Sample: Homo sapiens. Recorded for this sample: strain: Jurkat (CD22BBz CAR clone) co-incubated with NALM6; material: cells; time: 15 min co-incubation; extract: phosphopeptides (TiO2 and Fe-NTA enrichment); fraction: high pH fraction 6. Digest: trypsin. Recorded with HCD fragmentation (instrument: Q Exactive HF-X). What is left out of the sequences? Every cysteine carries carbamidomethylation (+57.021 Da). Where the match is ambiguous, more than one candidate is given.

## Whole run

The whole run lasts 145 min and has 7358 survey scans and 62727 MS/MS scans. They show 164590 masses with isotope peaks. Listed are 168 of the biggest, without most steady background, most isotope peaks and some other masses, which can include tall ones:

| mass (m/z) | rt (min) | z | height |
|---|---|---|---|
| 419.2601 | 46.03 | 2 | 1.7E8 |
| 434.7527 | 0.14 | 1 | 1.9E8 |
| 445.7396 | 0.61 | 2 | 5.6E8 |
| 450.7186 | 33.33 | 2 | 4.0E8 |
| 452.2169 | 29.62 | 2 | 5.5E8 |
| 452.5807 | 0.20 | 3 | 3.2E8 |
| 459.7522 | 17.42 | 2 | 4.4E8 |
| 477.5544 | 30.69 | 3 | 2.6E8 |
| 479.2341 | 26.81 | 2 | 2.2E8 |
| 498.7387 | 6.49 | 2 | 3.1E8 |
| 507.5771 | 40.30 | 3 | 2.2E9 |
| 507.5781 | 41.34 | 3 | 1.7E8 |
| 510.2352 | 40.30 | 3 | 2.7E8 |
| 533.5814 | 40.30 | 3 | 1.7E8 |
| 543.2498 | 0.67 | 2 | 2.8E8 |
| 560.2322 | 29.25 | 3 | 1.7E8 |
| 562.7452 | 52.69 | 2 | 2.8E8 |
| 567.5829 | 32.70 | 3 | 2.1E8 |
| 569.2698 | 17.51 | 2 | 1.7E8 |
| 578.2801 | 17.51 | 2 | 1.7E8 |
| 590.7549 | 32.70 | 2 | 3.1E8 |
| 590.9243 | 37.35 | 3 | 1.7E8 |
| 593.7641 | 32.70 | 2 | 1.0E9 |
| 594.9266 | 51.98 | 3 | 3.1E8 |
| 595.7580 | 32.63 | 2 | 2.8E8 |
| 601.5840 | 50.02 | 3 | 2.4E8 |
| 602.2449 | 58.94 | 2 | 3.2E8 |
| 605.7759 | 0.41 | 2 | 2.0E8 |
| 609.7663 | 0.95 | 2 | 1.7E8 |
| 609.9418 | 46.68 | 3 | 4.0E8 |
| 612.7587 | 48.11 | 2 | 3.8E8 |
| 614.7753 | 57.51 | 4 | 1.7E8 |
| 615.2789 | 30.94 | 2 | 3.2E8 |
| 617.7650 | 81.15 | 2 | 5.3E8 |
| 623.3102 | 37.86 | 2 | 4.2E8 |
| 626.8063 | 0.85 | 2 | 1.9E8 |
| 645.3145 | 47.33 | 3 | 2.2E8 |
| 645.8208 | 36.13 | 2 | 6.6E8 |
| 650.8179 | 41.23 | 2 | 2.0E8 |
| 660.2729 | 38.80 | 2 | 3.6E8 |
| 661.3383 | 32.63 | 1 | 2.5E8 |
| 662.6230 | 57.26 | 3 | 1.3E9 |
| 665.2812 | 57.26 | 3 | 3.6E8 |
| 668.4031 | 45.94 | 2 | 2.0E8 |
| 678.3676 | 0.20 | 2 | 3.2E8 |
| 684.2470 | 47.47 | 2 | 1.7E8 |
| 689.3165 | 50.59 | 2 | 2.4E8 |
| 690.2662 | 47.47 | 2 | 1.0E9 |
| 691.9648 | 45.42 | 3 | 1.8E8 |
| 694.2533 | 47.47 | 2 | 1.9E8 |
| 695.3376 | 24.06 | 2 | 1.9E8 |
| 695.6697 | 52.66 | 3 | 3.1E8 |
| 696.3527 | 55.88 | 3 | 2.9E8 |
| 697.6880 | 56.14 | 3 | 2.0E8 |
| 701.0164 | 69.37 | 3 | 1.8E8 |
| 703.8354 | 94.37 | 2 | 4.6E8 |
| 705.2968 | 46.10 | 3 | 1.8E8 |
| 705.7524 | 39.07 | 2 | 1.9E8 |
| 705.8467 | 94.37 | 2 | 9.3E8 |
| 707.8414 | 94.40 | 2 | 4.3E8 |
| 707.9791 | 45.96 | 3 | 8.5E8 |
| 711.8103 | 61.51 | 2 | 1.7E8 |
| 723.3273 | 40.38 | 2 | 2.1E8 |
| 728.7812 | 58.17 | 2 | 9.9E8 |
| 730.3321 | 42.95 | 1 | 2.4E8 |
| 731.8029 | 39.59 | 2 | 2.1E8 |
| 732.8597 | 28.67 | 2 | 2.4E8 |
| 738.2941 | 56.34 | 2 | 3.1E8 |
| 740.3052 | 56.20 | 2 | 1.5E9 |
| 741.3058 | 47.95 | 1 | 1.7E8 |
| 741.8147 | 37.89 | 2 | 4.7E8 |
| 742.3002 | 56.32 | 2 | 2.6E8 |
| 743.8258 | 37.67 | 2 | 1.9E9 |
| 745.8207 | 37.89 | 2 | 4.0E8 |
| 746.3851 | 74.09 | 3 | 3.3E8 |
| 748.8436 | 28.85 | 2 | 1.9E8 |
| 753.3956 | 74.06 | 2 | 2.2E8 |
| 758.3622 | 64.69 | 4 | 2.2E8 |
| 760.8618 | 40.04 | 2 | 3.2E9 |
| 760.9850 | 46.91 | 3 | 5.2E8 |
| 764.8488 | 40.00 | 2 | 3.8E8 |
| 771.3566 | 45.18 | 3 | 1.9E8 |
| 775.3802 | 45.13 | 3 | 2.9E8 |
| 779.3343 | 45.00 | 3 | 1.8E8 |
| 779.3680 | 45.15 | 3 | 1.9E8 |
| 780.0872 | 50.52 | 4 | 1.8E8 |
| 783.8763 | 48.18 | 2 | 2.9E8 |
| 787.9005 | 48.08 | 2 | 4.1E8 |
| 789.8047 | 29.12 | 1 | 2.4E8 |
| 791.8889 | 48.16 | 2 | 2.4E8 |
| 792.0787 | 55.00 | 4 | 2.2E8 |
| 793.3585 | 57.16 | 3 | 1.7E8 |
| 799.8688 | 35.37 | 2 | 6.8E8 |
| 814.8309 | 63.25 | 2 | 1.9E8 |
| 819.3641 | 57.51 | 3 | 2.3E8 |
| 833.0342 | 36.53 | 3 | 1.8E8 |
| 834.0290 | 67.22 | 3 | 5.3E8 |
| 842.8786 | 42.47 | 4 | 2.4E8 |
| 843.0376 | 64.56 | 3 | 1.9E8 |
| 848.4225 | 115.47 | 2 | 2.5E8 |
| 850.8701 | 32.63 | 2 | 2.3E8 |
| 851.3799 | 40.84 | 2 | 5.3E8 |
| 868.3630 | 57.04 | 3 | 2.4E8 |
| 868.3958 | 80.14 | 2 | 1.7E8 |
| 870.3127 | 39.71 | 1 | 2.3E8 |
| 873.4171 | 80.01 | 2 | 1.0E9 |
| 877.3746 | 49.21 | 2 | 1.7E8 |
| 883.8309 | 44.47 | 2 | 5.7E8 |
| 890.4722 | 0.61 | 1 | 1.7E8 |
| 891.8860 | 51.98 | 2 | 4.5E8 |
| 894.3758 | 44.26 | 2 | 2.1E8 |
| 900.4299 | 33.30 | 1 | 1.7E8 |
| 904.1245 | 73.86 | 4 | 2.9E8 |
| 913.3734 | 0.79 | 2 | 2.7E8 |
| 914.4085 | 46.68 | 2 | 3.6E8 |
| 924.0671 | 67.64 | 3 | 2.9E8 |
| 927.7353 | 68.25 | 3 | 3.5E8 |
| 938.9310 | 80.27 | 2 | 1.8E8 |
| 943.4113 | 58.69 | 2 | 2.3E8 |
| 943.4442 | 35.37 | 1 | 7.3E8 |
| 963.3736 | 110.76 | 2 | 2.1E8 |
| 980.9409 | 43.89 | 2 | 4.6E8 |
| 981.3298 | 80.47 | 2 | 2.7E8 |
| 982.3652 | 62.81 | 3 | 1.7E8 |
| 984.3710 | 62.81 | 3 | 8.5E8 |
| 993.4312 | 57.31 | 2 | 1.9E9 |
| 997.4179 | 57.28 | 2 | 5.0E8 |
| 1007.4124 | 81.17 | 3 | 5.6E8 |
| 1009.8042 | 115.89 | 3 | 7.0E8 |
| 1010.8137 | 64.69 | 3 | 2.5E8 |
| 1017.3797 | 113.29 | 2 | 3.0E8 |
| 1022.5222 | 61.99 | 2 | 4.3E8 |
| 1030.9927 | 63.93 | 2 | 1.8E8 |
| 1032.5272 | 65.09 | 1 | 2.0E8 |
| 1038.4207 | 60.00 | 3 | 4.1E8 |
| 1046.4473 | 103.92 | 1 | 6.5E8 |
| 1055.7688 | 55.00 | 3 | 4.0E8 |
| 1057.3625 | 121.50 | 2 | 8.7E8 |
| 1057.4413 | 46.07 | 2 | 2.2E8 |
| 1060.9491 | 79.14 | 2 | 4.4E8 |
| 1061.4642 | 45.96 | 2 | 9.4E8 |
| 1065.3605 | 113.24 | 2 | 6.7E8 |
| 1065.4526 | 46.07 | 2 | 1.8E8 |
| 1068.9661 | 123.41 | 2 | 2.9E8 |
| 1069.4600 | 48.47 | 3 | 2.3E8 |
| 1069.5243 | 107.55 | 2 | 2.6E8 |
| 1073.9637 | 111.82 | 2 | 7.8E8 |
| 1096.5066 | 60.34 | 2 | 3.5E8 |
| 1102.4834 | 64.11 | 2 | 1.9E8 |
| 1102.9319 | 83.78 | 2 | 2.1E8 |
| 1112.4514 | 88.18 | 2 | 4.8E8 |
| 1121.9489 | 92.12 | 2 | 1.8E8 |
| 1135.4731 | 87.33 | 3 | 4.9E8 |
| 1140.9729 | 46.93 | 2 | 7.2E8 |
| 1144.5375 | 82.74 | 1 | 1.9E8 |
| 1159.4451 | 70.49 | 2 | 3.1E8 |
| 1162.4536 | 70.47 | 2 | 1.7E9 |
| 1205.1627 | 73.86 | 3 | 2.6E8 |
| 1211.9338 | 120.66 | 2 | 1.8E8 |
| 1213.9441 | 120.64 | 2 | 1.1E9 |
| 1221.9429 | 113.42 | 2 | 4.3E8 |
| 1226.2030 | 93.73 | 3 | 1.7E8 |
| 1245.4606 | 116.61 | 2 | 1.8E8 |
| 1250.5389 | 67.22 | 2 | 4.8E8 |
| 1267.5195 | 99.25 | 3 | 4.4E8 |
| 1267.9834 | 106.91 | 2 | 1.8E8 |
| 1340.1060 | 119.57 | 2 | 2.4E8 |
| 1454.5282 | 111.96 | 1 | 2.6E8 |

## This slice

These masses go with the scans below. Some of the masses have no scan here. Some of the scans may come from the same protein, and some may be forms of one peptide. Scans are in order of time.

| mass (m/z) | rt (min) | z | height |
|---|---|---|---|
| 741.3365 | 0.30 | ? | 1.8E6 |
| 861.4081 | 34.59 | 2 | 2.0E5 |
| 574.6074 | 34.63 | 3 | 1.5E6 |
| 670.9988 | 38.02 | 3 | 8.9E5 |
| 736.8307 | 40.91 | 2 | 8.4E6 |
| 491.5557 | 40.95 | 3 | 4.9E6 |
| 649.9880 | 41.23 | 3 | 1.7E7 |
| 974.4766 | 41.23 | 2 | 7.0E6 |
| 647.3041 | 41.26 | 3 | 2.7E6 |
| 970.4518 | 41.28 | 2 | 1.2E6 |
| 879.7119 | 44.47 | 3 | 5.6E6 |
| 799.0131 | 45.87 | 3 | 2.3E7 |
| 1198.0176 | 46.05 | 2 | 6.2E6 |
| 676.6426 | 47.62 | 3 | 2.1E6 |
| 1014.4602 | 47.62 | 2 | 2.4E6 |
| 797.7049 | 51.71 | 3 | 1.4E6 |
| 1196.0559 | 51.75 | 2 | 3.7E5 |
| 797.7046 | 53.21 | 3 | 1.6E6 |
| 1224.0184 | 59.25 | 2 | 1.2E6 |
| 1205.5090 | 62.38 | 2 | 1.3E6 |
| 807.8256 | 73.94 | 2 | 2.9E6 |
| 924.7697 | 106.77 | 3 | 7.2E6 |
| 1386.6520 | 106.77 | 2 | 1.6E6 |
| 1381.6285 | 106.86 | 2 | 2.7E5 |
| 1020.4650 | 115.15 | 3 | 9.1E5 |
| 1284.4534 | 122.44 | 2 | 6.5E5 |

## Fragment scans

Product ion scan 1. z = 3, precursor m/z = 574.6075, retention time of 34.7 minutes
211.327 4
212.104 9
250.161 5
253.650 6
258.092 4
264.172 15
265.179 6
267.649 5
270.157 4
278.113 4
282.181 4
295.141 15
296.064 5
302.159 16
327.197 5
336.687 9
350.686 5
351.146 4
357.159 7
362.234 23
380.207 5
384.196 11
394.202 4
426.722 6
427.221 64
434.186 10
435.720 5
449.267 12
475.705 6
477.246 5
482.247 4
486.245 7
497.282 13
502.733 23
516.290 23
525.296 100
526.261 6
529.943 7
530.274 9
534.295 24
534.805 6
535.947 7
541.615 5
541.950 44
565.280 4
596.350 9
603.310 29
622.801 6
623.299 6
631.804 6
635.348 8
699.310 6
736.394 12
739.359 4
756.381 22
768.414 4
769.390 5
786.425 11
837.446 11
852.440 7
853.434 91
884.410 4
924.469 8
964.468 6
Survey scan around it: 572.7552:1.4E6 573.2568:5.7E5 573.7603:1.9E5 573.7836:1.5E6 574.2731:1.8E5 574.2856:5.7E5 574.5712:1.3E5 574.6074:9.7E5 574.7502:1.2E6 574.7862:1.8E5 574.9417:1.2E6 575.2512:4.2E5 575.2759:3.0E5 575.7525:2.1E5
Top hit: SR(+6.02)FHS(+79.97)PSTTWSPNK(+4.03) 99%
Protein: Protein SCAF11 (SCAF11, Q99590)
Fragment matches:
- 265.179: y2+
- 362.234: y3+
- 449.267: y4+
- 635.348: y5+
- 736.394: y6+
- 837.446: y7+
- 924.469: y8+
- 250.161: b2+
- 534.295: b4+
- 267.649: b4++
- 351.146: b5++
- 380.207: b3-NH3+
- 603.310: b5-H3PO4+
- 302.159: b5-H3PO4++
- 350.686: b6-H3PO4++
- 394.202: b7-H3PO4++
- 434.186: b7-H2O++
- 631.804: b11-H3PO4++
- 541.950: precursor-H3PO4+++

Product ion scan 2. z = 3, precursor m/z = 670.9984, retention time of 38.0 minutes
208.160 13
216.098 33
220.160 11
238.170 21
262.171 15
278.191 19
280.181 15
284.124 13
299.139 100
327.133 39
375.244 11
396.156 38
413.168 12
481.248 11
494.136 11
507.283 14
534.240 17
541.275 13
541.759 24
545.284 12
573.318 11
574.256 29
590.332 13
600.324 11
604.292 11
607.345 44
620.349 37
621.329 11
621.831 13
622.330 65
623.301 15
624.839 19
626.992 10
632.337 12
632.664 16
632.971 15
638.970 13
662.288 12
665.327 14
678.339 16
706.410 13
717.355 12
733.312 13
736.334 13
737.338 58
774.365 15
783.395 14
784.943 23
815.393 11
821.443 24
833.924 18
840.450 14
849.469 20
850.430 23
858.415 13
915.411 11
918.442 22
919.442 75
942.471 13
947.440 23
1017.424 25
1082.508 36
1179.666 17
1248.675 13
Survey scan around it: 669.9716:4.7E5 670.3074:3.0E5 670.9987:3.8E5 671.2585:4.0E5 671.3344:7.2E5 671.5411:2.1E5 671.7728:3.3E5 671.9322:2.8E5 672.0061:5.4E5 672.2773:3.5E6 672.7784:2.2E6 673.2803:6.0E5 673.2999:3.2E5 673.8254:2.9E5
Top hit: NTETSK(+4.03)S(+79.97)PEK(+4.03)DVPMVEK(+4.03) 98%
Protein: Isoform 2 of AP-3 complex subunit delta-1 (AP3D1, O14617-2) (or a close relative)
Fragment matches:
- 280.181: y2+
- 607.345: y5+
- 706.410: y6+
- 821.443: y7+
- 1179.666: y10+
- 590.332: y10++
- 783.395: y13++
- 833.924: y14++
- 216.098: b2+
- 665.327: b6+
- 262.171: y2-H2O+
- 1248.675: y11-H3PO4+
- 624.839: y11-H3PO4++
- 784.943: y14-H3PO4++
- 849.469: y15-H3PO4++
- 327.133: b3-H2O+
- 573.318: int. PEK(+4.03)DV

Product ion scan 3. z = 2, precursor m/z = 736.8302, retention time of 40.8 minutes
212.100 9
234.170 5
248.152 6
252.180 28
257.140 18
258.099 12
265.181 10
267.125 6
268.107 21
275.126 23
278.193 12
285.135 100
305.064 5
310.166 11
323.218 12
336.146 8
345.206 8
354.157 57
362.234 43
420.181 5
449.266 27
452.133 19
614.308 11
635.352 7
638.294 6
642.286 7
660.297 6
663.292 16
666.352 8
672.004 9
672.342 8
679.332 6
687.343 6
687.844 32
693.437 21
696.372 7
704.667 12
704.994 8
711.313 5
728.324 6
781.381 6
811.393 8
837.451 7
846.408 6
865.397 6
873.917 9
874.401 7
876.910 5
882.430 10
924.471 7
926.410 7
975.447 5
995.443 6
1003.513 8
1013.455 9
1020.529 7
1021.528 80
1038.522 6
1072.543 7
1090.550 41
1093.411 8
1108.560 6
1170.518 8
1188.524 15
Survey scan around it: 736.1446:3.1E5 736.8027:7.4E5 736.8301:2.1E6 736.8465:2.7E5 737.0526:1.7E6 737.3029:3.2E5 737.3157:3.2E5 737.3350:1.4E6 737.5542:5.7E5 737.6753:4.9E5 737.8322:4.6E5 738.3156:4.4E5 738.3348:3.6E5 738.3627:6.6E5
Compared with scan 1, the neutral mass is about 249.15 Da lighter. Shared peaks include that scan's y2+, y3+, y4+, y5+ and y8+. Moved by the same mass: that scan's b4+ to 285.135 (b2+ here).
Top hit: FHS(+79.97)PSTTWSPNK(+4.03) 99%
Protein: Protein SCAF11 (SCAF11, Q99590)
Fragment matches:
- 265.181: y2+
- 362.234: y3+
- 449.266: y4+
- 635.352: y5+
- 924.471: y8+
- 1021.528: y9+
- 1188.524: y10+
- 663.292: y11++
- 285.135: b2+
- 452.133: b3+
- 248.152: y2-NH3+
- 345.206: y3-NH3+
- 1003.513: y9-H2O+
- 1090.550: y10-H3PO4+
- 1170.518: y10-H2O+
- 614.308: y11-H3PO4++
- 267.125: b2-H2O+
- 354.157: b3-H3PO4+
- 926.410: b8-H3PO4+
- 1013.455: b9-H3PO4+
- 1093.411: b9-H2O+
- 257.140: a2+
- 687.844: precursor-H3PO4++
- 728.324: precursor-NH3++
- 305.064: int. HS(+79.97)
- 660.297: int. PSTTWS

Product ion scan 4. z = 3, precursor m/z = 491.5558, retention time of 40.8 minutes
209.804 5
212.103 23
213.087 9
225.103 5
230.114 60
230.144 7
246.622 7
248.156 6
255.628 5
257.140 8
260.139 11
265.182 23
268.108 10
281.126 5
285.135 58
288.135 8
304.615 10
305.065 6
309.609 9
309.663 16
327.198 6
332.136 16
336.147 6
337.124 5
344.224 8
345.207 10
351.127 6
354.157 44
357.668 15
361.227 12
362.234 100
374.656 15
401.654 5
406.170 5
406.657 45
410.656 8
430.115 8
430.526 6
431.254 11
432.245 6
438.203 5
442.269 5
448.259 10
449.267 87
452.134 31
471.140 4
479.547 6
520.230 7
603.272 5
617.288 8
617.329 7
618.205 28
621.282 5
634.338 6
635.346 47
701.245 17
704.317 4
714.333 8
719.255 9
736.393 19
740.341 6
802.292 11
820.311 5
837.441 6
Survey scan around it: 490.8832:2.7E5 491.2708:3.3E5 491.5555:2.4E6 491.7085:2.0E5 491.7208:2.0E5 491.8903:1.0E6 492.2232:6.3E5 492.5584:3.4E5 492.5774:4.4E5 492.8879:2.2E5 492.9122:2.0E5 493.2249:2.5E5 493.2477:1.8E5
Same neutral mass as scan 3, at another charge and at about the same time. Recurring here: scan 3's b2+, b3+, y2+, y3+, y4+ and y5+.
Top hit: FHS(+79.97)PSTTWSPNK(+4.03) 99%
Protein: Protein SCAF11 (SCAF11, Q99590)
Fragment matches:
- 265.182: y2+
- 362.234: y3+
- 449.267: y4+
- 635.346: y5+
- 736.393: y6+
- 837.441: y7+
- 285.135: b2+
- 452.134: b3+
- 248.156: y2-NH3+
- 344.224: y3-H2O+
- 345.207: y3-NH3+
- 431.254: y4-H2O+
- 617.329: y5-H2O+
- 309.663: y5-NH3++
- 354.157: b3-H3PO4+
- 618.205: b5-H2O+
- 309.609: b5-H2O++
- 719.255: b6-H2O+
- 740.341: b7-H3PO4+
- 820.311: b7-H2O+
- 410.656: b7-H2O++
- 257.140: a2+
- 212.103: int. PN
- 260.139: int. TW-CO
- 288.135: int. TW
- 305.065: int. HS(+79.97)

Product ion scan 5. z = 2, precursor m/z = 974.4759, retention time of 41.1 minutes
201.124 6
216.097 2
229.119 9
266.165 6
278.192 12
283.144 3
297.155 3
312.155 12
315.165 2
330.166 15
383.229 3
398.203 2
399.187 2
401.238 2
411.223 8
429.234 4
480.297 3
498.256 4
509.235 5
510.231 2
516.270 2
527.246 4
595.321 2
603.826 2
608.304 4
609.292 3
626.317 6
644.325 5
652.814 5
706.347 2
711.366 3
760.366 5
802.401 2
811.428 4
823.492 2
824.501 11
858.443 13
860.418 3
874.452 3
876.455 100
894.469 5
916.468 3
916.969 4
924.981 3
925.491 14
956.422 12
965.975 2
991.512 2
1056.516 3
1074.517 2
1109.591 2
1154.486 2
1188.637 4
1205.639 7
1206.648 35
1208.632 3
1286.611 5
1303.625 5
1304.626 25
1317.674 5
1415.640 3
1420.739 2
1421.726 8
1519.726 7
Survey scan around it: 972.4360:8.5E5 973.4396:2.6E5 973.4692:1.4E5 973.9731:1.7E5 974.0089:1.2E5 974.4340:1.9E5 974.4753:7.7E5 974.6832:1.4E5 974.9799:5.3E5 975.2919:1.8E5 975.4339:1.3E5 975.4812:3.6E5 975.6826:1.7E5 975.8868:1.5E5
Top hit: VETVSQPSES(+79.97)PK(+4.03)DTIDK(+4.03) 90%; else VETVSQPS(+79.97)ESPK(+4.03)DTIDK(+4.03) 5%
Positional isomers that this scan does not fully resolve.
Protein: Protein SCAF11 (SCAF11, Q99590)
Fragment matches for the first candidate:
- 266.165: y2+
- 480.297: y4+
- 595.321: y5+
- 824.501: y7+
- 1304.626: y11+
- 652.814: y11++
- 1519.726: y13+
- 760.366: y13++
- 860.418: y15++
- 229.119: b2+
- 330.166: b3+
- 429.234: b4+
- 516.270: b5+
- 644.325: b6+
- 1109.591: y10-H3PO4+
- 1206.648: y11-H3PO4+
- 1286.611: y11-H2O+
- 603.826: y11-H3PO4++
- 1415.640: y12-NH3+
- 1421.726: y13-H3PO4+
- 711.366: y13-H3PO4++
- 811.428: y15-H3PO4++
- 312.155: b3-H2O+
- 411.223: b4-H2O+
- 498.256: b5-H2O+
- 626.317: b6-H2O+
- 201.124: a2+
- 401.238: a4+
- 925.491: precursor-H3PO4++
- 965.975: precursor-NH3++
- 216.097: int. SQ
- 297.155: int. VSQ-H2O
- 315.165: int. VSQ

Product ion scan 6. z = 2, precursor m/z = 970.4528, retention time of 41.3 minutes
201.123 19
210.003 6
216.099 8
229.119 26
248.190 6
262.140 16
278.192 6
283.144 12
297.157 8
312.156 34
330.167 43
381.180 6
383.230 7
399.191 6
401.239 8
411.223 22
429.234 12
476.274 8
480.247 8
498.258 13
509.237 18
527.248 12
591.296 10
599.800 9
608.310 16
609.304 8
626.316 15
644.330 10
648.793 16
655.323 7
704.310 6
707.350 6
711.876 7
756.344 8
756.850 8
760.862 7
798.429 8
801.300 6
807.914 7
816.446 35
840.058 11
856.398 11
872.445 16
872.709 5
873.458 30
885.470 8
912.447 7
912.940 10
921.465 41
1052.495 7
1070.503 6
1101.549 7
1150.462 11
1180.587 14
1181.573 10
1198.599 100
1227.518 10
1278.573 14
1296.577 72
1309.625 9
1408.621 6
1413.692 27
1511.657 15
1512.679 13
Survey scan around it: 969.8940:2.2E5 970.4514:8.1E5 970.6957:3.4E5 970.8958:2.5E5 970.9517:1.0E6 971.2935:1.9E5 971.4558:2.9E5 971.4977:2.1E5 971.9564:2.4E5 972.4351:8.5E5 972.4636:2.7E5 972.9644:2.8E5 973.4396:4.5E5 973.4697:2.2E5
Compared with scan 5, the neutral mass is about 8.05 Da lighter. Shared peaks include that scan's b2+, b3+, b4+ and b6+. Moved by the same mass, divided by the ion's charge: scan 5's y7+ to 816.446, y11+ to 1296.577, y11++ to 648.793, y13+ to 1511.657, y13++ to 756.344.
Top hit: VETVSQPSES(+79.97)PKDTIDK 95%
Protein: Protein SCAF11 (SCAF11, Q99590)
Fragment matches:
- 262.140: y2+
- 476.274: y4+
- 591.296: y5+
- 816.446: y7+
- 1296.577: y11+
- 648.793: y11++
- 1511.657: y13+
- 756.344: y13++
- 856.398: y15++
- 229.119: b2+
- 330.167: b3+
- 429.234: b4+
- 644.330: b6+
- 798.429: y7-H2O+
- 885.470: y8-H3PO4+
- 1101.549: y10-H3PO4+
- 1198.599: y11-H3PO4+
- 1278.573: y11-H2O+
- 599.800: y11-H3PO4++
- 704.310: y12-NH3++
- 1413.692: y13-H3PO4+
- 707.350: y13-H3PO4++
- 312.156: b3-H2O+
- 411.223: b4-H2O+
- 498.258: b5-H2O+
- 626.316: b6-H2O+
- 201.123: a2+
- 401.239: a4+
- 921.465: precursor-H3PO4++
- 216.099: int. SQ
- 756.850: y13++ isotope

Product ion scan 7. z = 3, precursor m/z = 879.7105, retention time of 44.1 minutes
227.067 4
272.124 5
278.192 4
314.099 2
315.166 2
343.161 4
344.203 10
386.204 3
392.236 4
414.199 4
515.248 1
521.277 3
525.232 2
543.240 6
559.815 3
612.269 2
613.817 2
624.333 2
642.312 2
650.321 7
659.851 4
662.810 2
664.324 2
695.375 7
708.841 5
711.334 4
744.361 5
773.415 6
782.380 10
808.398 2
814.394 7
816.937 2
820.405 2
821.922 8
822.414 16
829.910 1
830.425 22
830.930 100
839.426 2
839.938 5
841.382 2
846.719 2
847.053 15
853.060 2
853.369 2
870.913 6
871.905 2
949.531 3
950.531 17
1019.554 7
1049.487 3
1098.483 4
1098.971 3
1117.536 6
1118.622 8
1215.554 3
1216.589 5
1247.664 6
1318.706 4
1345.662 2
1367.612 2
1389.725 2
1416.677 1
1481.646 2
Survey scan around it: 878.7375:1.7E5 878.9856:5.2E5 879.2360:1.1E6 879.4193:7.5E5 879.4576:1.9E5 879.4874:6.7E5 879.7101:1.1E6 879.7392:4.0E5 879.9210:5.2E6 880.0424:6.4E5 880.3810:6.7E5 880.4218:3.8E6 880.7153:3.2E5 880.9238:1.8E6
Top hit: R(+6.02)S(+79.97)VQEGENPDDGVR(+6.02)GS(+79.97)PPEDYR(+6.02) 55%
Protein: RNA-binding protein 34 (RBM34, P42696), if the peptide is right
Fragment matches:
- 344.203: y2+
- 343.161: y5++
- 782.380: y6+
- 662.810: y11++
- 613.817: y11-H3PO4++
- 1215.554: b11-H3PO4+
- 1098.483: b20-H3PO4++
- 847.053: precursor-H3PO4+++

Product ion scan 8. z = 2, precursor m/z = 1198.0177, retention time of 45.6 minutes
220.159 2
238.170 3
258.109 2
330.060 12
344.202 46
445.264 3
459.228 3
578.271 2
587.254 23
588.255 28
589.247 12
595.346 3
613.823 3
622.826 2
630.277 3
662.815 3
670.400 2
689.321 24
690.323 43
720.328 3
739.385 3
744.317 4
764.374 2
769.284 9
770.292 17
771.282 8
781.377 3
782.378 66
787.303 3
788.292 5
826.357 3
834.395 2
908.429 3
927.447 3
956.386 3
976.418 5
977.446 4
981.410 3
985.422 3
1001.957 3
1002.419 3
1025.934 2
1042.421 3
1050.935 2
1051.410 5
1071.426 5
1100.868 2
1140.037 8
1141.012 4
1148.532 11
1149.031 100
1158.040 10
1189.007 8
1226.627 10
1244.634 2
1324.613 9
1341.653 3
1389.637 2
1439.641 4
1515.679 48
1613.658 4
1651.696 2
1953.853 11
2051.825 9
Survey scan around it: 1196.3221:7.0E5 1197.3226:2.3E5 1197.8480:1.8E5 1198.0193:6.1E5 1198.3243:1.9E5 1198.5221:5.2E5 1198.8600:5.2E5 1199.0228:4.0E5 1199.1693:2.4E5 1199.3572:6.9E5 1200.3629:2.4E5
Top hit: SVQEGENPDDGVR(+6.02)GS(+79.97)PPEDYR(+6.02) 90%
Protein: RNA-binding protein 34 (RBM34, P42696)
Fragment matches:
- 344.202: y2+
- 459.228: y3+
- 782.378: y6+
- 1324.613: y11+
- 662.815: y11++
- 1439.641: y12+
- 720.328: y12++
- 1651.696: y14+
- 826.357: y14++
- 976.418: y17++
- 630.277: b6+
- 744.317: b7+
- 956.386: b9+
- 1071.426: b10+
- 1389.637: b13+
- 1613.658: b15+
- 2051.825: b19+
- 764.374: y6-H2O+
- 908.429: y8-H3PO4+
- 1226.627: y11-H3PO4+
- 613.823: y11-H3PO4++
- 1341.653: y12-H3PO4+
- 834.395: y15-H3PO4++
- 1515.679: b15-H3PO4+
- 1953.853: b19-H3PO4+
- 977.446: b19-H3PO4++
- 1149.031: precursor-H3PO4++
- 1189.007: precursor-H2O++
- 258.109: int. QE

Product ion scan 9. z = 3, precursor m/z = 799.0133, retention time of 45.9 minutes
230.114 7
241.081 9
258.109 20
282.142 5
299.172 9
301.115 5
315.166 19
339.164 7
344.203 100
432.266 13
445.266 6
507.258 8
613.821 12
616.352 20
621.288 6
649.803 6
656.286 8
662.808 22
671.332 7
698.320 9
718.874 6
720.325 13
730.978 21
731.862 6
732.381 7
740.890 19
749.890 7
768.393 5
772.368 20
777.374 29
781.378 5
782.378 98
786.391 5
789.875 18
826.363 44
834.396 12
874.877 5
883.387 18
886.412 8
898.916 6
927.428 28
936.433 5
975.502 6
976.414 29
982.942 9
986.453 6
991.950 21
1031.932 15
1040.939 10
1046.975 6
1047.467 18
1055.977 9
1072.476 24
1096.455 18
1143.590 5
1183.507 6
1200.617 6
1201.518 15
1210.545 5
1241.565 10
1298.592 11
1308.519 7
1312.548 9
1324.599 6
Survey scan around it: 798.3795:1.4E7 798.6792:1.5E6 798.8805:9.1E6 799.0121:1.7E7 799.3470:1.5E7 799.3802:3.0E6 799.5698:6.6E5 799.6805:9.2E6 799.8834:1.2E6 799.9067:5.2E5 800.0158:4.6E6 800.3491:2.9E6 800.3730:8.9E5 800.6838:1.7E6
Same neutral mass as scan 8, in a different charge state and at about the same time. Recurring here: scan 8's y2+, y6+, y11+, y11++, y12++, y14++ and y17++.
Top hit: SVQEGENPDDGVR(+6.02)GS(+79.97)PPEDYR(+6.02) 99%
Protein: RNA-binding protein 34 (RBM34, P42696)
Fragment matches:
- 344.203: y2+
- 782.378: y6+
- 1324.599: y11+
- 662.808: y11++
- 720.325: y12++
- 826.363: y14++
- 883.387: y15++
- 976.414: y17++
- 1040.939: y18++
- 315.166: b3+
- 613.821: y11-H3PO4++
- 671.332: y12-H3PO4++
- 777.374: y14-H3PO4++
- 834.396: y15-H3PO4++
- 874.877: y15-NH3++
- 898.916: y16-H3PO4++
- 927.428: y17-H3PO4++
- 991.950: y18-H3PO4++
- 1031.932: y18-H2O++
- 1055.977: y19-H3PO4++
- 1096.455: y19-NH3++
- 230.114: int. QE-CO
- 258.109: int. QE
- 301.115: int. GEN

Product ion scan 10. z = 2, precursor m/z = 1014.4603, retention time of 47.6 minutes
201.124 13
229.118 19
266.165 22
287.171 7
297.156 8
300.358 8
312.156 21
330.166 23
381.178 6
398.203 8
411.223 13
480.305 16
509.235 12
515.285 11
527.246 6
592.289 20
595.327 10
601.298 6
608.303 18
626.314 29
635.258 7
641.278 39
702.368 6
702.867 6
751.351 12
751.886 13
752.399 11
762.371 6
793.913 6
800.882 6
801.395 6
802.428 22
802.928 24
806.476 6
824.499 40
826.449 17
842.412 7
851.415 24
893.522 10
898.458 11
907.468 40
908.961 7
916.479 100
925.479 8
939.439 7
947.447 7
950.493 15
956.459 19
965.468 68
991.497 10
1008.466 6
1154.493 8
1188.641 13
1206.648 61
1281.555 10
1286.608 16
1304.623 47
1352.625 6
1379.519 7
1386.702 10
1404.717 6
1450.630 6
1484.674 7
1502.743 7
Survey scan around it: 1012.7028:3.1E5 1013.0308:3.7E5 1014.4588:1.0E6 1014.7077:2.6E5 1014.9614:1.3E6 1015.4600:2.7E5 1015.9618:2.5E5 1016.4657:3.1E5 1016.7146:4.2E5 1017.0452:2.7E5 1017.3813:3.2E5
Compared with scan 5, this peptide measures about 79.97 Da heavier. Shared peaks include that scan's b2+, b3+, y2+, y5+, y7+ and y11+.
Top hit: VETVS(+79.97)QPSES(+79.97)PK(+4.03)DTIDK(+4.03) 99%
Protein: Protein SCAF11 (SCAF11, Q99590)
Fragment matches:
- 266.165: y2+
- 595.327: y5+
- 824.499: y7+
- 991.497: y8+
- 1304.623: y11+
- 229.118: b2+
- 330.166: b3+
- 893.522: y8-H3PO4+
- 1206.648: y11-H3PO4+
- 1286.608: y11-H2O+
- 751.351: y13-H3PO4++
- 800.882: y14-H3PO4++
- 851.415: y15-H3PO4++
- 312.156: b3-H2O+
- 411.223: b4-H2O+
- 626.314: b6-H3PO4+
- 939.439: b9-H3PO4+
- 1450.630: b13-H3PO4+
- 201.124: a2+
- 965.468: precursor-H3PO4++

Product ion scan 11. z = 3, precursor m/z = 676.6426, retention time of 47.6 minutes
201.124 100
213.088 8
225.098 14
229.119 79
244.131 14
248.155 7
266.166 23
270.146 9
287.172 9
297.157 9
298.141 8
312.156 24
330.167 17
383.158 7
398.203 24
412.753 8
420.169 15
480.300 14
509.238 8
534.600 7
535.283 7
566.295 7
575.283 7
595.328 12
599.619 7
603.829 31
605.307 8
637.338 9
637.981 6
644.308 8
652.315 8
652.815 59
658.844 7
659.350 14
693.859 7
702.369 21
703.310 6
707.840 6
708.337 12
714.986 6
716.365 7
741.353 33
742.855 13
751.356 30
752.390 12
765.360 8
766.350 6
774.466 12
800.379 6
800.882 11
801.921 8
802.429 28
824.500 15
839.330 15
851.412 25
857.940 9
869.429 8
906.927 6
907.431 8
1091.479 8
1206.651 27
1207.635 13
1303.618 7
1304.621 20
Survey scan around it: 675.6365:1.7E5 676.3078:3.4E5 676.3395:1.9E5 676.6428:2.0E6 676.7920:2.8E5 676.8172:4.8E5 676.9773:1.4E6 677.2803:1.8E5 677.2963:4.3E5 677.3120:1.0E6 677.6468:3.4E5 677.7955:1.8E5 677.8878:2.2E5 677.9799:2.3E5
The same neutral mass as scan 10, at another charge and at about the same time. Shared peaks include that scan's b2+, b3+, y2+, y5+, y7+ and y11+.
Top hit: VETVS(+79.97)QPSES(+79.97)PK(+4.03)DTIDK(+4.03) 85%; else VETVS(+79.97)QPS(+79.97)ESPK(+4.03)DTIDK(+4.03) 15%
Positional isomers that this scan does not fully resolve.
Protein: Protein SCAF11 (SCAF11, Q99590)
Fragment matches for the first candidate:
- 266.166: y2+
- 480.300: y4+
- 595.328: y5+
- 824.500: y7+
- 412.753: y7++
- 1304.621: y11+
- 652.815: y11++
- 229.119: b2+
- 330.167: b3+
- 248.155: y2-H2O+
- 1206.651: y11-H3PO4+
- 603.829: y11-H3PO4++
- 644.308: y11-NH3++
- 707.840: y12-H2O++
- 708.337: y12-NH3++
- 751.356: y13-H3PO4++
- 800.882: y14-H3PO4++
- 851.412: y15-H3PO4++
- 312.156: b3-H2O+
- 201.124: a2+

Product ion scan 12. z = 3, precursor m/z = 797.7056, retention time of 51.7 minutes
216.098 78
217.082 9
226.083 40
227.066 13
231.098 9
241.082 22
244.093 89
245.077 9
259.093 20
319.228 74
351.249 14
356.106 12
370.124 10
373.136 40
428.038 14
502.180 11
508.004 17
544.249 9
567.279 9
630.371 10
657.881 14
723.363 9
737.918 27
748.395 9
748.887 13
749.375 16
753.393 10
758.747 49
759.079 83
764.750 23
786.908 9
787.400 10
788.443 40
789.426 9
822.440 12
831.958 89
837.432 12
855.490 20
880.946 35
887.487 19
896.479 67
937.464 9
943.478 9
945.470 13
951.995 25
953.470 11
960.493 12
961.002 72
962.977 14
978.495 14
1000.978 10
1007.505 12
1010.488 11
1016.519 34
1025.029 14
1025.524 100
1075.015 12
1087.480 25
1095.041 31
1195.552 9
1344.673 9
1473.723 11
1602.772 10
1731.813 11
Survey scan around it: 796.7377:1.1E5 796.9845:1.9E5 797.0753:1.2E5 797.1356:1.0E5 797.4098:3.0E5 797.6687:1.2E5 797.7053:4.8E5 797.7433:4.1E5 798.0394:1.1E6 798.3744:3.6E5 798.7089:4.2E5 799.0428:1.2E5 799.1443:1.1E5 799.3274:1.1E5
Top hit: NEEEESTSQIER(+6.02)PLS(+79.97)QEPAK(+4.03) 90%
Protein: RNA-binding protein 34 (RBM34, P42696)
Fragment matches:
- 319.228: y3+
- 953.470: y8+
- 786.908: y13++
- 837.432: y14++
- 880.946: y15++
- 945.470: y16++
- 244.093: b2+
- 373.136: b3+
- 502.180: b4+
- 855.490: y8-H3PO4+
- 630.371: y11-H3PO4++
- 737.918: y13-H3PO4++
- 788.443: y14-H3PO4++
- 831.958: y15-H3PO4++
- 896.479: y16-H3PO4++
- 961.002: y17-H3PO4++
- 1000.978: y17-H2O++
- 1025.524: y18-H3PO4++
- 226.083: b2-H2O+
- 227.066: b2-NH3+
- 356.106: b3-NH3+
- 216.098: a2+
- 217.082: int. ES
- 231.098: int. EE-CO
- 241.082: int. EE-H2O
- 259.093: int. EE

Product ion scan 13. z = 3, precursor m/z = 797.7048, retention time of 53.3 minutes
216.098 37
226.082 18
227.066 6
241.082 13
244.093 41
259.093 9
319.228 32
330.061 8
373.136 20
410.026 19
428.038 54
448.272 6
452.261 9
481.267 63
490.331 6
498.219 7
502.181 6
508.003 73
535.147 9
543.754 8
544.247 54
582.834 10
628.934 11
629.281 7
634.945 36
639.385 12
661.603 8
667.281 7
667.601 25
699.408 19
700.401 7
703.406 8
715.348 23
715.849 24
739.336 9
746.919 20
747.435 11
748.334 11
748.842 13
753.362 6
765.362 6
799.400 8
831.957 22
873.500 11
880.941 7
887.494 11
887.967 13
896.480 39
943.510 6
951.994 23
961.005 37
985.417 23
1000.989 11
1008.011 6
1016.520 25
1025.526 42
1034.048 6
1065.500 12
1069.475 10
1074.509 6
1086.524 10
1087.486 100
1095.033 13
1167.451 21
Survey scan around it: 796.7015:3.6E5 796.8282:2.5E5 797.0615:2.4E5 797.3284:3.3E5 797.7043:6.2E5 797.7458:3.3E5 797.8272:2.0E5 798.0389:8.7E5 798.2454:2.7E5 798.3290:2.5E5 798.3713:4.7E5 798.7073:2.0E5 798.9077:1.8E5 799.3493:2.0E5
Same precursor as scan 12, but 2 min later. A modification may sit on another residue here, which would move the fragments between the two sites. Recurring here: scan 12's b2+, b3+, b4+, y3+ and y15++.
Top hit: NEEEES(+79.97)TSQIER(+6.02)PLSQEPAK(+4.03) 75%; else NEEEEST(+79.97)SQIER(+6.02)PLSQEPAK(+4.03) 20%
Positional isomers that this scan does not fully resolve.
Protein: RNA-binding protein 34 (RBM34, P42696)
Fragment matches for the first candidate:
- 319.228: y3+
- 448.272: y4+
- 873.500: y8+
- 582.834: y10++
- 639.385: y11++
- 703.406: y12++
- 746.919: y13++
- 880.941: y15++
- 1074.509: y18++
- 244.093: b2+
- 373.136: b3+
- 502.181: b4+
- 831.957: y15-H3PO4++
- 896.480: y16-H3PO4++
- 961.005: y17-H3PO4++
- 1000.989: y17-H2O++
- 1025.526: y18-H3PO4++
- 1065.500: y18-H2O++
- 226.082: b2-H2O+
- 227.066: b2-NH3+
- 216.098: a2+

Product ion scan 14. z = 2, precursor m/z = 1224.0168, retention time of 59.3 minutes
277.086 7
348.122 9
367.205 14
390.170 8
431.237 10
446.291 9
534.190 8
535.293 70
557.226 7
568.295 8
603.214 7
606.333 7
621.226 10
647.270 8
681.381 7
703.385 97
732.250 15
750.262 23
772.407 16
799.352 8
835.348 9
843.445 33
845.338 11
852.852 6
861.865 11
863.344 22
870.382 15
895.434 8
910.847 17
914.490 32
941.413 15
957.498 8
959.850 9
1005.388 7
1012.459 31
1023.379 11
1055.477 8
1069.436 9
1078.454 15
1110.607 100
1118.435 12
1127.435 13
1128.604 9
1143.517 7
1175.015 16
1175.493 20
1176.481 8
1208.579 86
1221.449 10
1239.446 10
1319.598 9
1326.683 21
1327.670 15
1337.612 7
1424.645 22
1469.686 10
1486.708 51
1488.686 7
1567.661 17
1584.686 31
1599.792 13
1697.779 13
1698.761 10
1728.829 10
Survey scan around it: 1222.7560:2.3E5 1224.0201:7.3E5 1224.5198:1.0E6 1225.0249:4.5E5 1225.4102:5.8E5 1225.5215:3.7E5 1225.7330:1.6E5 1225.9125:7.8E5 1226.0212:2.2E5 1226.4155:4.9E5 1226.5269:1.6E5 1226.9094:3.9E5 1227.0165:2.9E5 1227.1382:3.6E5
Top hit: SEGEAM(+15.99)EICSEPVAAS(+79.97)PAPAGER(+6.02) 99%
Protein: Zinc finger protein 511 (ZNF511, Q8NB15)
Fragment matches:
- 367.205: y3+
- 535.293: y5+
- 606.333: y6+
- 703.385: y7+
- 870.382: y8+
- 941.413: y9+
- 1012.459: y10+
- 1208.579: y12+
- 1337.612: y13+
- 1424.645: y14+
- 1584.686: y15+
- 1697.779: y16+
- 621.226: b6+
- 750.262: b7+
- 863.344: b8+
- 1023.379: b9+
- 1239.446: b11+
- 772.407: y8-H3PO4+
- 843.445: y9-H3PO4+
- 914.490: y10-H3PO4+
- 1110.607: y12-H3PO4+
- 1319.598: y13-H2O+
- 1326.683: y14-H3PO4+
- 1486.708: y15-H3PO4+
- 1567.661: y15-NH3+
- 1599.792: y16-H3PO4+
- 1728.829: y17-H3PO4+
- 1078.454: y20-H2O++
- 603.214: b6-H2O+
- 732.250: b7-H2O+
- 799.352: b8-CH4SO+
- 845.338: b8-H2O+
- 1221.449: b11-H2O+
- 835.348: a8+
- 1175.015: precursor-H3PO4++
- 277.086: int. M(+15.99)E
- 348.122: int. EAM(+15.99)
- 390.170: int. M(+15.99)EI

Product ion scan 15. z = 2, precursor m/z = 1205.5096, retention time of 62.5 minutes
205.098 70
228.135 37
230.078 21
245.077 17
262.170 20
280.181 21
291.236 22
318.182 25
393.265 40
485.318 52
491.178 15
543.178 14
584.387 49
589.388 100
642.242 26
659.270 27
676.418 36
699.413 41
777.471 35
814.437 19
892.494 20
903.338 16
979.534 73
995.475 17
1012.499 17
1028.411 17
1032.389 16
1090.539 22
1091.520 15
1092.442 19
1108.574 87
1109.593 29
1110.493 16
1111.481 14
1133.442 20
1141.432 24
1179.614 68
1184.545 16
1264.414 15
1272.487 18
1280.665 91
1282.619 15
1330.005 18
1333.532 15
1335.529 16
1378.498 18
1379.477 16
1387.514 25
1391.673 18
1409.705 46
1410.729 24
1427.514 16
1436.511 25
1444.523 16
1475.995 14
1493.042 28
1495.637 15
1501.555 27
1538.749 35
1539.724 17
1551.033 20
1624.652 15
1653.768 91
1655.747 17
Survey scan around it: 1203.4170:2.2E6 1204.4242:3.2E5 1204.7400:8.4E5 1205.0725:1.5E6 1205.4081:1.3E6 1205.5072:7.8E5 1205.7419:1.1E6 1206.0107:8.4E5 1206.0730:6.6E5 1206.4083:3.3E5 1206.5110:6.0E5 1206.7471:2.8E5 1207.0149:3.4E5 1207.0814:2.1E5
Top hit: SSSNDS(+79.97)VDEETAESDTSPVLEK(+4.03) 80%; else S(+79.97)SSNDSVDEETAESDTSPVLEK(+4.03) 5%; else SS(+79.97)SNDSVDEETAESDTSPVLEK(+4.03) 5%; else SSS(+79.97)NDSVDEETAESDTSPVLEK(+4.03) 5%
Positional isomers that this scan does not fully resolve.
Protein: Protein SCAF11 (SCAF11, Q99590)
Fragment matches for the first candidate:
- 280.181: y2+
- 393.265: y3+
- 589.388: y5+
- 676.418: y6+
- 777.471: y7+
- 892.494: y8+
- 979.534: y9+
- 1108.574: y10+
- 1179.614: y11+
- 1280.665: y12+
- 1409.705: y13+
- 1538.749: y14+
- 1653.768: y15+
- 491.178: b5+
- 262.170: y2-H2O+
- 1391.673: y13-H2O+
- 659.270: b7-H3PO4+
- 903.338: b9-H3PO4+
- 1032.389: b10-H3PO4+
- 1133.442: b11-H3PO4+
- 1333.532: b13-H3PO4+
- 230.078: int. ND
- 245.077: int. DE

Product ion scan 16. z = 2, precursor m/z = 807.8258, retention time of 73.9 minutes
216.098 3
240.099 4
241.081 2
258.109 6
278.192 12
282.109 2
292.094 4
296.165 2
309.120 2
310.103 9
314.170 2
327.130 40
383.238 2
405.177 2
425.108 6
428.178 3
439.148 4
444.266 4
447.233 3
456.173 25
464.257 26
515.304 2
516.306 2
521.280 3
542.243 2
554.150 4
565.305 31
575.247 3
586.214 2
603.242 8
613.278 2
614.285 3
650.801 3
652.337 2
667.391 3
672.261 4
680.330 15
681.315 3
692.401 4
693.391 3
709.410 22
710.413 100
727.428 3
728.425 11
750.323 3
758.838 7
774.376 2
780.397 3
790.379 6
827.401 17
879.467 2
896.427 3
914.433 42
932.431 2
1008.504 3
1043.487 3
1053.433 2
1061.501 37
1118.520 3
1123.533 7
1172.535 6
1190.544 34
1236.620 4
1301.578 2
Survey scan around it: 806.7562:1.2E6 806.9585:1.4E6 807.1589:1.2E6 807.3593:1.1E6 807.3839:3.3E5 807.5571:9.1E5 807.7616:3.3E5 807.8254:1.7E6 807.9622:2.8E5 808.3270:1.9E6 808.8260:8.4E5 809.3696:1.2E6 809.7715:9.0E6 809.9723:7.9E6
Top hit: S(+79.97)EQEFSFDTPADR(+6.02) 99%
Protein: Protein SCAF11 (SCAF11, Q99590)
Fragment matches:
- 296.165: y2+
- 464.257: y4+
- 565.305: y5+
- 680.330: y6+
- 827.401: y7+
- 914.433: y8+
- 1061.501: y9+
- 1190.544: y10+
- 425.108: b3+
- 554.150: b4+
- 447.233: y4-NH3+
- 896.427: y8-H2O+
- 1043.487: y9-H2O+
- 1172.535: y10-H2O+
- 1301.578: y11-NH3+
- 650.801: y11-H2O++
- 327.130: b3-H3PO4+
- 456.173: b4-H3PO4+
- 603.242: b5-H3PO4+
- 758.838: precursor-H3PO4++
- 240.099: int. EQ-H2O
- 258.109: int. EQ
- 405.177: int. QEF

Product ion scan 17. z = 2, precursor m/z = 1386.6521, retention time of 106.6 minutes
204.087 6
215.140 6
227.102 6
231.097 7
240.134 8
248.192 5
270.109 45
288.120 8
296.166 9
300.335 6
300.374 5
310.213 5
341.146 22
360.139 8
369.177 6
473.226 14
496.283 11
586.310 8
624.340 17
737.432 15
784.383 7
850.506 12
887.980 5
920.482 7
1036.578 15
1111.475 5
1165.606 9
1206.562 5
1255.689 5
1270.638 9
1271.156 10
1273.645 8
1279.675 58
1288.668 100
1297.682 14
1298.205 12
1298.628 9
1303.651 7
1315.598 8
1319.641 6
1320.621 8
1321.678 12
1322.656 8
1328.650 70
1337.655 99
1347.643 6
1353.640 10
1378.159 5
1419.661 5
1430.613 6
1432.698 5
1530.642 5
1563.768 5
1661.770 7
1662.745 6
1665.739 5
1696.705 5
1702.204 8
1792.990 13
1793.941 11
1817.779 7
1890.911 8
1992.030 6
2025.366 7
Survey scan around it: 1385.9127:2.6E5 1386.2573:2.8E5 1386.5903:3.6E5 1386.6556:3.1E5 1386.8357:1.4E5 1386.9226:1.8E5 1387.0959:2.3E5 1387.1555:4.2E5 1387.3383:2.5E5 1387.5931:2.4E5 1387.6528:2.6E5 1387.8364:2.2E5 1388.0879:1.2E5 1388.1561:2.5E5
Top hit: TEELIES(+79.97)PK(+4.03)LES(+79.97)SEGEIIQTVDR(+6.02) 55%; else TEELIES(+79.97)PK(+4.03)LESS(+79.97)EGEIIQTVDR(+6.02) 40%
Positional isomers that this scan does not fully resolve.
Protein: Protein SCAF11 (SCAF11, Q99590)
Fragment matches for the first candidate:
- 296.166: y2+
- 496.283: y4+
- 624.340: y5+
- 737.432: y6+
- 850.506: y7+
- 1036.578: y9+
- 1165.606: y10+
- 1419.661: y12+
- 1661.770: y14+
- 1890.911: y16+
- 231.097: b2+
- 360.139: b3+
- 473.226: b4+
- 586.310: b5+
- 1353.640: b11+
- 1321.678: y12-H3PO4+
- 1563.768: y14-H3PO4+
- 1792.990: y16-H3PO4+
- 784.383: b7-H3PO4+
- 1255.689: b11-H3PO4+
- 1337.655: precursor-H3PO4++
- 1378.159: precursor-NH3++

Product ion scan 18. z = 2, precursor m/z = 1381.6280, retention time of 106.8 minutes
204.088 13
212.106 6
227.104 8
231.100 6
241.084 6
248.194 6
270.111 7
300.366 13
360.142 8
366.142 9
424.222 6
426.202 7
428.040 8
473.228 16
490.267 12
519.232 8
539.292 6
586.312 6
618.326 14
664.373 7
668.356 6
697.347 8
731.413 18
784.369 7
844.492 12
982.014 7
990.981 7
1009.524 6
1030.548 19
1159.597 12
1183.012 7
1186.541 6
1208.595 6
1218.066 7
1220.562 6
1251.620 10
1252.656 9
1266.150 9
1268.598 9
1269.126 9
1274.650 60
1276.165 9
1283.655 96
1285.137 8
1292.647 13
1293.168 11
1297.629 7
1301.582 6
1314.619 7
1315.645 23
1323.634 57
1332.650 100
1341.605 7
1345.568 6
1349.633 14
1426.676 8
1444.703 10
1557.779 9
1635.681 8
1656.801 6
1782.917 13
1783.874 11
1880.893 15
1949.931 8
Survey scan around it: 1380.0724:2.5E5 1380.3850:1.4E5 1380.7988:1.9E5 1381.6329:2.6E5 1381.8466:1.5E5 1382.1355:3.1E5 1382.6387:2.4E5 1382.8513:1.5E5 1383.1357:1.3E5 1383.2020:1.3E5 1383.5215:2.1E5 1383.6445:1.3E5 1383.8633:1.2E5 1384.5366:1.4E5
Top hit: TEELIES(+79.97)PKLESS(+79.97)EGEIIQTVDR 70%; else TEELIES(+79.97)PKLES(+79.97)SEGEIIQTVDR 30%
Positional isomers that this scan does not fully resolve.
Protein: Protein SCAF11 (SCAF11, Q99590)
Fragment matches for the first candidate:
- 490.267: y4+
- 618.326: y5+
- 731.413: y6+
- 844.492: y7+
- 1030.548: y9+
- 1159.597: y10+
- 1783.874: y15+
- 1880.893: y16+
- 231.100: b2+
- 360.142: b3+
- 473.228: b4+
- 586.312: b5+
- 1220.562: b10+
- 1349.633: b11+
- 1315.645: y12-H3PO4+
- 1444.703: y13-H3PO4+
- 1557.779: y14-H3PO4+
- 1782.917: y16-H3PO4+
- 1949.931: y17-H3PO4+
- 697.347: b6-H2O+
- 784.369: b7-H3PO4+
- 1009.524: b9-H3PO4+
- 1332.650: precursor-H3PO4++

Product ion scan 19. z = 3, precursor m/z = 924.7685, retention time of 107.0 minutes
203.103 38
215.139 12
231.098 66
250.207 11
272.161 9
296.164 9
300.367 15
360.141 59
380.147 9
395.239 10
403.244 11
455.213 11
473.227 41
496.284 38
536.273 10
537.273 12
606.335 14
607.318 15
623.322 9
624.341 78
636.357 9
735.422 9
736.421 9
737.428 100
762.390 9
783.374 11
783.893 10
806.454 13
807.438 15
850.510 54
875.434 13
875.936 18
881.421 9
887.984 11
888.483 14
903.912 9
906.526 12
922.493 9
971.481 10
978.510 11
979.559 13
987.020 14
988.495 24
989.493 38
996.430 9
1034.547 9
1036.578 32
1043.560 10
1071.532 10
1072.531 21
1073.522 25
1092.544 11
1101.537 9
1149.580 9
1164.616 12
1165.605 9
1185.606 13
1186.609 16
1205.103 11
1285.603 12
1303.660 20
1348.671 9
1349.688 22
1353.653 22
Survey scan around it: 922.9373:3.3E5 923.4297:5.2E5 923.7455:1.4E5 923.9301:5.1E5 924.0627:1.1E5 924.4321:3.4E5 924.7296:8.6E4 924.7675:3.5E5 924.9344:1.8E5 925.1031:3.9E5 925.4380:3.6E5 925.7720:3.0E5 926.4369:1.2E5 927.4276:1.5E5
Top hit: TEELIES(+79.97)PK(+4.03)LESS(+79.97)EGEIIQTVDR(+6.02) 60%; else TEELIES(+79.97)PK(+4.03)LES(+79.97)SEGEIIQTVDR(+6.02) 35%
Positional isomers that this scan does not fully resolve.
Protein: Protein SCAF11 (SCAF11, Q99590)
Fragment matches for the first candidate:
- 296.164: y2+
- 395.239: y3+
- 496.284: y4+
- 624.341: y5+
- 737.428: y6+
- 850.510: y7+
- 979.559: y8+
- 1036.578: y9+
- 1165.605: y10+
- 231.098: b2+
- 360.141: b3+
- 473.227: b4+
- 1353.653: b11+
- 606.335: y5-H2O+
- 607.318: y5-NH3+
- 455.213: b4-H2O+
- 881.421: b8-H3PO4+
- 203.103: a2+

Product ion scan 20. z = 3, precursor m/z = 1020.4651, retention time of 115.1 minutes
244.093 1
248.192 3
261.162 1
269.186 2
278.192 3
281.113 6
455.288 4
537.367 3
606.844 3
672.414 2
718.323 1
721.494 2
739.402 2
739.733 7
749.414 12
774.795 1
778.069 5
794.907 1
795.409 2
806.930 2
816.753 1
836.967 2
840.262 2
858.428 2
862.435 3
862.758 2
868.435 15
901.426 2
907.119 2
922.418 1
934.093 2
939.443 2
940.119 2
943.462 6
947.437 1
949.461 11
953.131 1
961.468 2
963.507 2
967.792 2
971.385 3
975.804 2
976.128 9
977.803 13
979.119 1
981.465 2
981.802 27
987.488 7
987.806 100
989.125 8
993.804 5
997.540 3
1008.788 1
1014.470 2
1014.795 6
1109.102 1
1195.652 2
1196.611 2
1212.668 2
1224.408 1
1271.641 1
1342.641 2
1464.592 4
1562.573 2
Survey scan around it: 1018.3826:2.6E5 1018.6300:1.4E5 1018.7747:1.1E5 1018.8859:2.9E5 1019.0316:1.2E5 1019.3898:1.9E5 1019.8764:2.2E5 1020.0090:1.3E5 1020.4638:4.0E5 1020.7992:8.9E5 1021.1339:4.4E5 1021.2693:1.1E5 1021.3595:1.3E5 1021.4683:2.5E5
Top hit: DQDS(+79.97)SDDER(+6.02)ALEDWVSSETSALPR(+6.02)PR(+6.02) 45%; else DQDSS(+79.97)DDER(+6.02)ALEDWVSSETSALPR(+6.02)PR(+6.02) 45%
Positional isomers that this scan does not fully resolve.
Protein: DDB1- and CUL4-associated factor 8 (DCAF8, Q5TAQ9)
Fragment matches for the first candidate:
- 278.192: y2+
- 537.367: y4+
- 269.186: y4++
- 721.494: y6+
- 455.288: y8++
- 1212.668: y11+
- 606.844: y11++
- 749.414: y13++
- 806.930: y14++
- 963.507: y17++
- 1109.102: y19++
- 244.093: b2+
- 1562.573: b13+
- 261.162: y2-NH3+
- 1195.652: y11-NH3+
- 862.435: y15-H2O++
- 1342.641: y23-NH3++
- 1464.592: b13-H3PO4+
- 987.806: precursor-H3PO4+++
- 1014.470: precursor-H2O+++
- 1014.795: precursor-NH3+++

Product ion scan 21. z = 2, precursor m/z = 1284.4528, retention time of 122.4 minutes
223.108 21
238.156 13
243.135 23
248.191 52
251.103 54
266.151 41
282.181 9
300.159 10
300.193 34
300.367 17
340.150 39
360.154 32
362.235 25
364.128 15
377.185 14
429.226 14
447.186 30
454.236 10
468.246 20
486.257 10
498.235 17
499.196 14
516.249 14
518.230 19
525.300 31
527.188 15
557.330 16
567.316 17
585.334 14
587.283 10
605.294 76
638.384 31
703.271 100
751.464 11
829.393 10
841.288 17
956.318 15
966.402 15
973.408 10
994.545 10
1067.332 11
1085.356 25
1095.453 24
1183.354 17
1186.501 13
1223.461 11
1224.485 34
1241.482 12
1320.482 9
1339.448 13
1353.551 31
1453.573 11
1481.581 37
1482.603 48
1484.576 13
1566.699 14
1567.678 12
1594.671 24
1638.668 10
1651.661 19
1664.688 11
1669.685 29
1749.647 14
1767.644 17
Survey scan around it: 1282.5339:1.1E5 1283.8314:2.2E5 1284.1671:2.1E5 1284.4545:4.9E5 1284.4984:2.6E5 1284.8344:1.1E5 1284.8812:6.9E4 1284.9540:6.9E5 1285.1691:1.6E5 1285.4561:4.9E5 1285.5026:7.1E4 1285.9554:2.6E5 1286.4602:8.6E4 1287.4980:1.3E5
Top hit: SVIEGVDEDS(+79.97)DIS(+79.97)DDEPS(+79.97)VYSA 80%
Protein: Lysosomal cobalamin transport escort protein LMBD1 (LMBRD1, Q9NUN5), if the peptide is right
Fragment matches:
- 340.150: y3+
- 703.271: y6+
- 300.193: b3+
- 486.257: b5+
- 585.334: b6+
- 829.393: b8+
- 605.294: y6-H3PO4+
- 282.181: b3-H2O+
- 468.246: b5-H2O+
- 567.316: b6-H2O+
- 1767.644: b16-H3PO4+
- 557.330: a6+
- 364.128: int. PS(+79.97)V
- 527.188: int. PS(+79.97)VY

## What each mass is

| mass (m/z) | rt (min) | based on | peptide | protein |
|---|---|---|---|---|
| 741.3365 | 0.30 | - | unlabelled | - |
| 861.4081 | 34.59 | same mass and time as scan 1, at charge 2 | SR(+6.02)FHS(+79.97)PSTTWSPNK(+4.03) | SCAF11 |
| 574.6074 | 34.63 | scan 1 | SR(+6.02)FHS(+79.97)PSTTWSPNK(+4.03) | SCAF11 |
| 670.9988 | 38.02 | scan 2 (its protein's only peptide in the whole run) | NTETSK(+4.03)S(+79.97)PEK(+4.03)DVPMVEK(+4.03) | AP3D1 (or a close relative) (rests on one peptide) |
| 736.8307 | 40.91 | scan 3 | FHS(+79.97)PSTTWSPNK(+4.03) | SCAF11 |
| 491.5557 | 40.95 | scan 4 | FHS(+79.97)PSTTWSPNK(+4.03) | SCAF11 |
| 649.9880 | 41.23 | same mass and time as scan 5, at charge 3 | VETVSQPSES(+79.97)PK(+4.03)DTIDK(+4.03) (site uncertain) | SCAF11 |
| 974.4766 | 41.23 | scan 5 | VETVSQPSES(+79.97)PK(+4.03)DTIDK(+4.03) (site uncertain) | SCAF11 |
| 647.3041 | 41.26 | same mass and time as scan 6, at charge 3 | VETVSQPSES(+79.97)PKDTIDK | SCAF11 |
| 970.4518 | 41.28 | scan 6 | VETVSQPSES(+79.97)PKDTIDK | SCAF11 |
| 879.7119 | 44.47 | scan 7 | R(+6.02)S(+79.97)VQEGENPDDGVR(+6.02)GS(+79.97)PPEDYR(+6.02) (uncertain) | RBM34, if the peptide is right |
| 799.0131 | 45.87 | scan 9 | SVQEGENPDDGVR(+6.02)GS(+79.97)PPEDYR(+6.02) | RBM34 |
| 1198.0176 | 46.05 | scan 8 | SVQEGENPDDGVR(+6.02)GS(+79.97)PPEDYR(+6.02) | RBM34 |
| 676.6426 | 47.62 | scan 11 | VETVS(+79.97)QPSES(+79.97)PK(+4.03)DTIDK(+4.03) (site uncertain) | SCAF11 |
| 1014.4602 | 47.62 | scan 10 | VETVS(+79.97)QPSES(+79.97)PK(+4.03)DTIDK(+4.03) | SCAF11 |
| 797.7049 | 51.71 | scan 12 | NEEEESTSQIER(+6.02)PLS(+79.97)QEPAK(+4.03) | RBM34 |
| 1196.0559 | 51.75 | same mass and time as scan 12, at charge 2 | NEEEESTSQIER(+6.02)PLS(+79.97)QEPAK(+4.03) | RBM34 |
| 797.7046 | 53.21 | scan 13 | NEEEES(+79.97)TSQIER(+6.02)PLSQEPAK(+4.03) (site uncertain) | RBM34 |
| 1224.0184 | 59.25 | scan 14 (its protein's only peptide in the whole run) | SEGEAM(+15.99)EICSEPVAAS(+79.97)PAPAGER(+6.02) | ZNF511 (rests on one peptide) |
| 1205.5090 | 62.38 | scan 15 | SSSNDS(+79.97)VDEETAESDTSPVLEK(+4.03) (site uncertain) | SCAF11 |
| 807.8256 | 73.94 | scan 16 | S(+79.97)EQEFSFDTPADR(+6.02) | SCAF11 |
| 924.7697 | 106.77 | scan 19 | TEELIES(+79.97)PK(+4.03)LESS(+79.97)EGEIIQTVDR(+6.02) (site uncertain) | SCAF11 |
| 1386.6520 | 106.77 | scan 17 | TEELIES(+79.97)PK(+4.03)LES(+79.97)SEGEIIQTVDR(+6.02) (site uncertain) | SCAF11 |
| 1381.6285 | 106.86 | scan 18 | TEELIES(+79.97)PKLESS(+79.97)EGEIIQTVDR (site uncertain) | SCAF11 |
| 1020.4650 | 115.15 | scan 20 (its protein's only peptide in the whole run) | DQDS(+79.97)SDDER(+6.02)ALEDWVSSETSALPR(+6.02)PR(+6.02) (site uncertain) | DCAF8 (rests on one peptide) |
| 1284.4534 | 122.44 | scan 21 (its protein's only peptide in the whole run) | SVIEGVDEDS(+79.97)DIS(+79.97)DDEPS(+79.97)VYSA (uncertain) | LMBRD1, if the peptide is right (rests on one peptide) |

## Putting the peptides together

- Scans 1, 3, 4, 5, 6, 10, 11, 15, 16, 17, 18 and 19: 6 peptides of Protein SCAF11 (SCAF11, Q99590). These scans cover residues 400-421, 602-624, 767-783, 792-805 and 1127-1139 of its 1463 residues.
- Scans 8, 9, 12 and 13: 2 peptides of RNA-binding protein 34 (RBM34, P42696). These scans cover residues 14-34 and 85-104 of its 430 residues. Scan 7 may belong here too.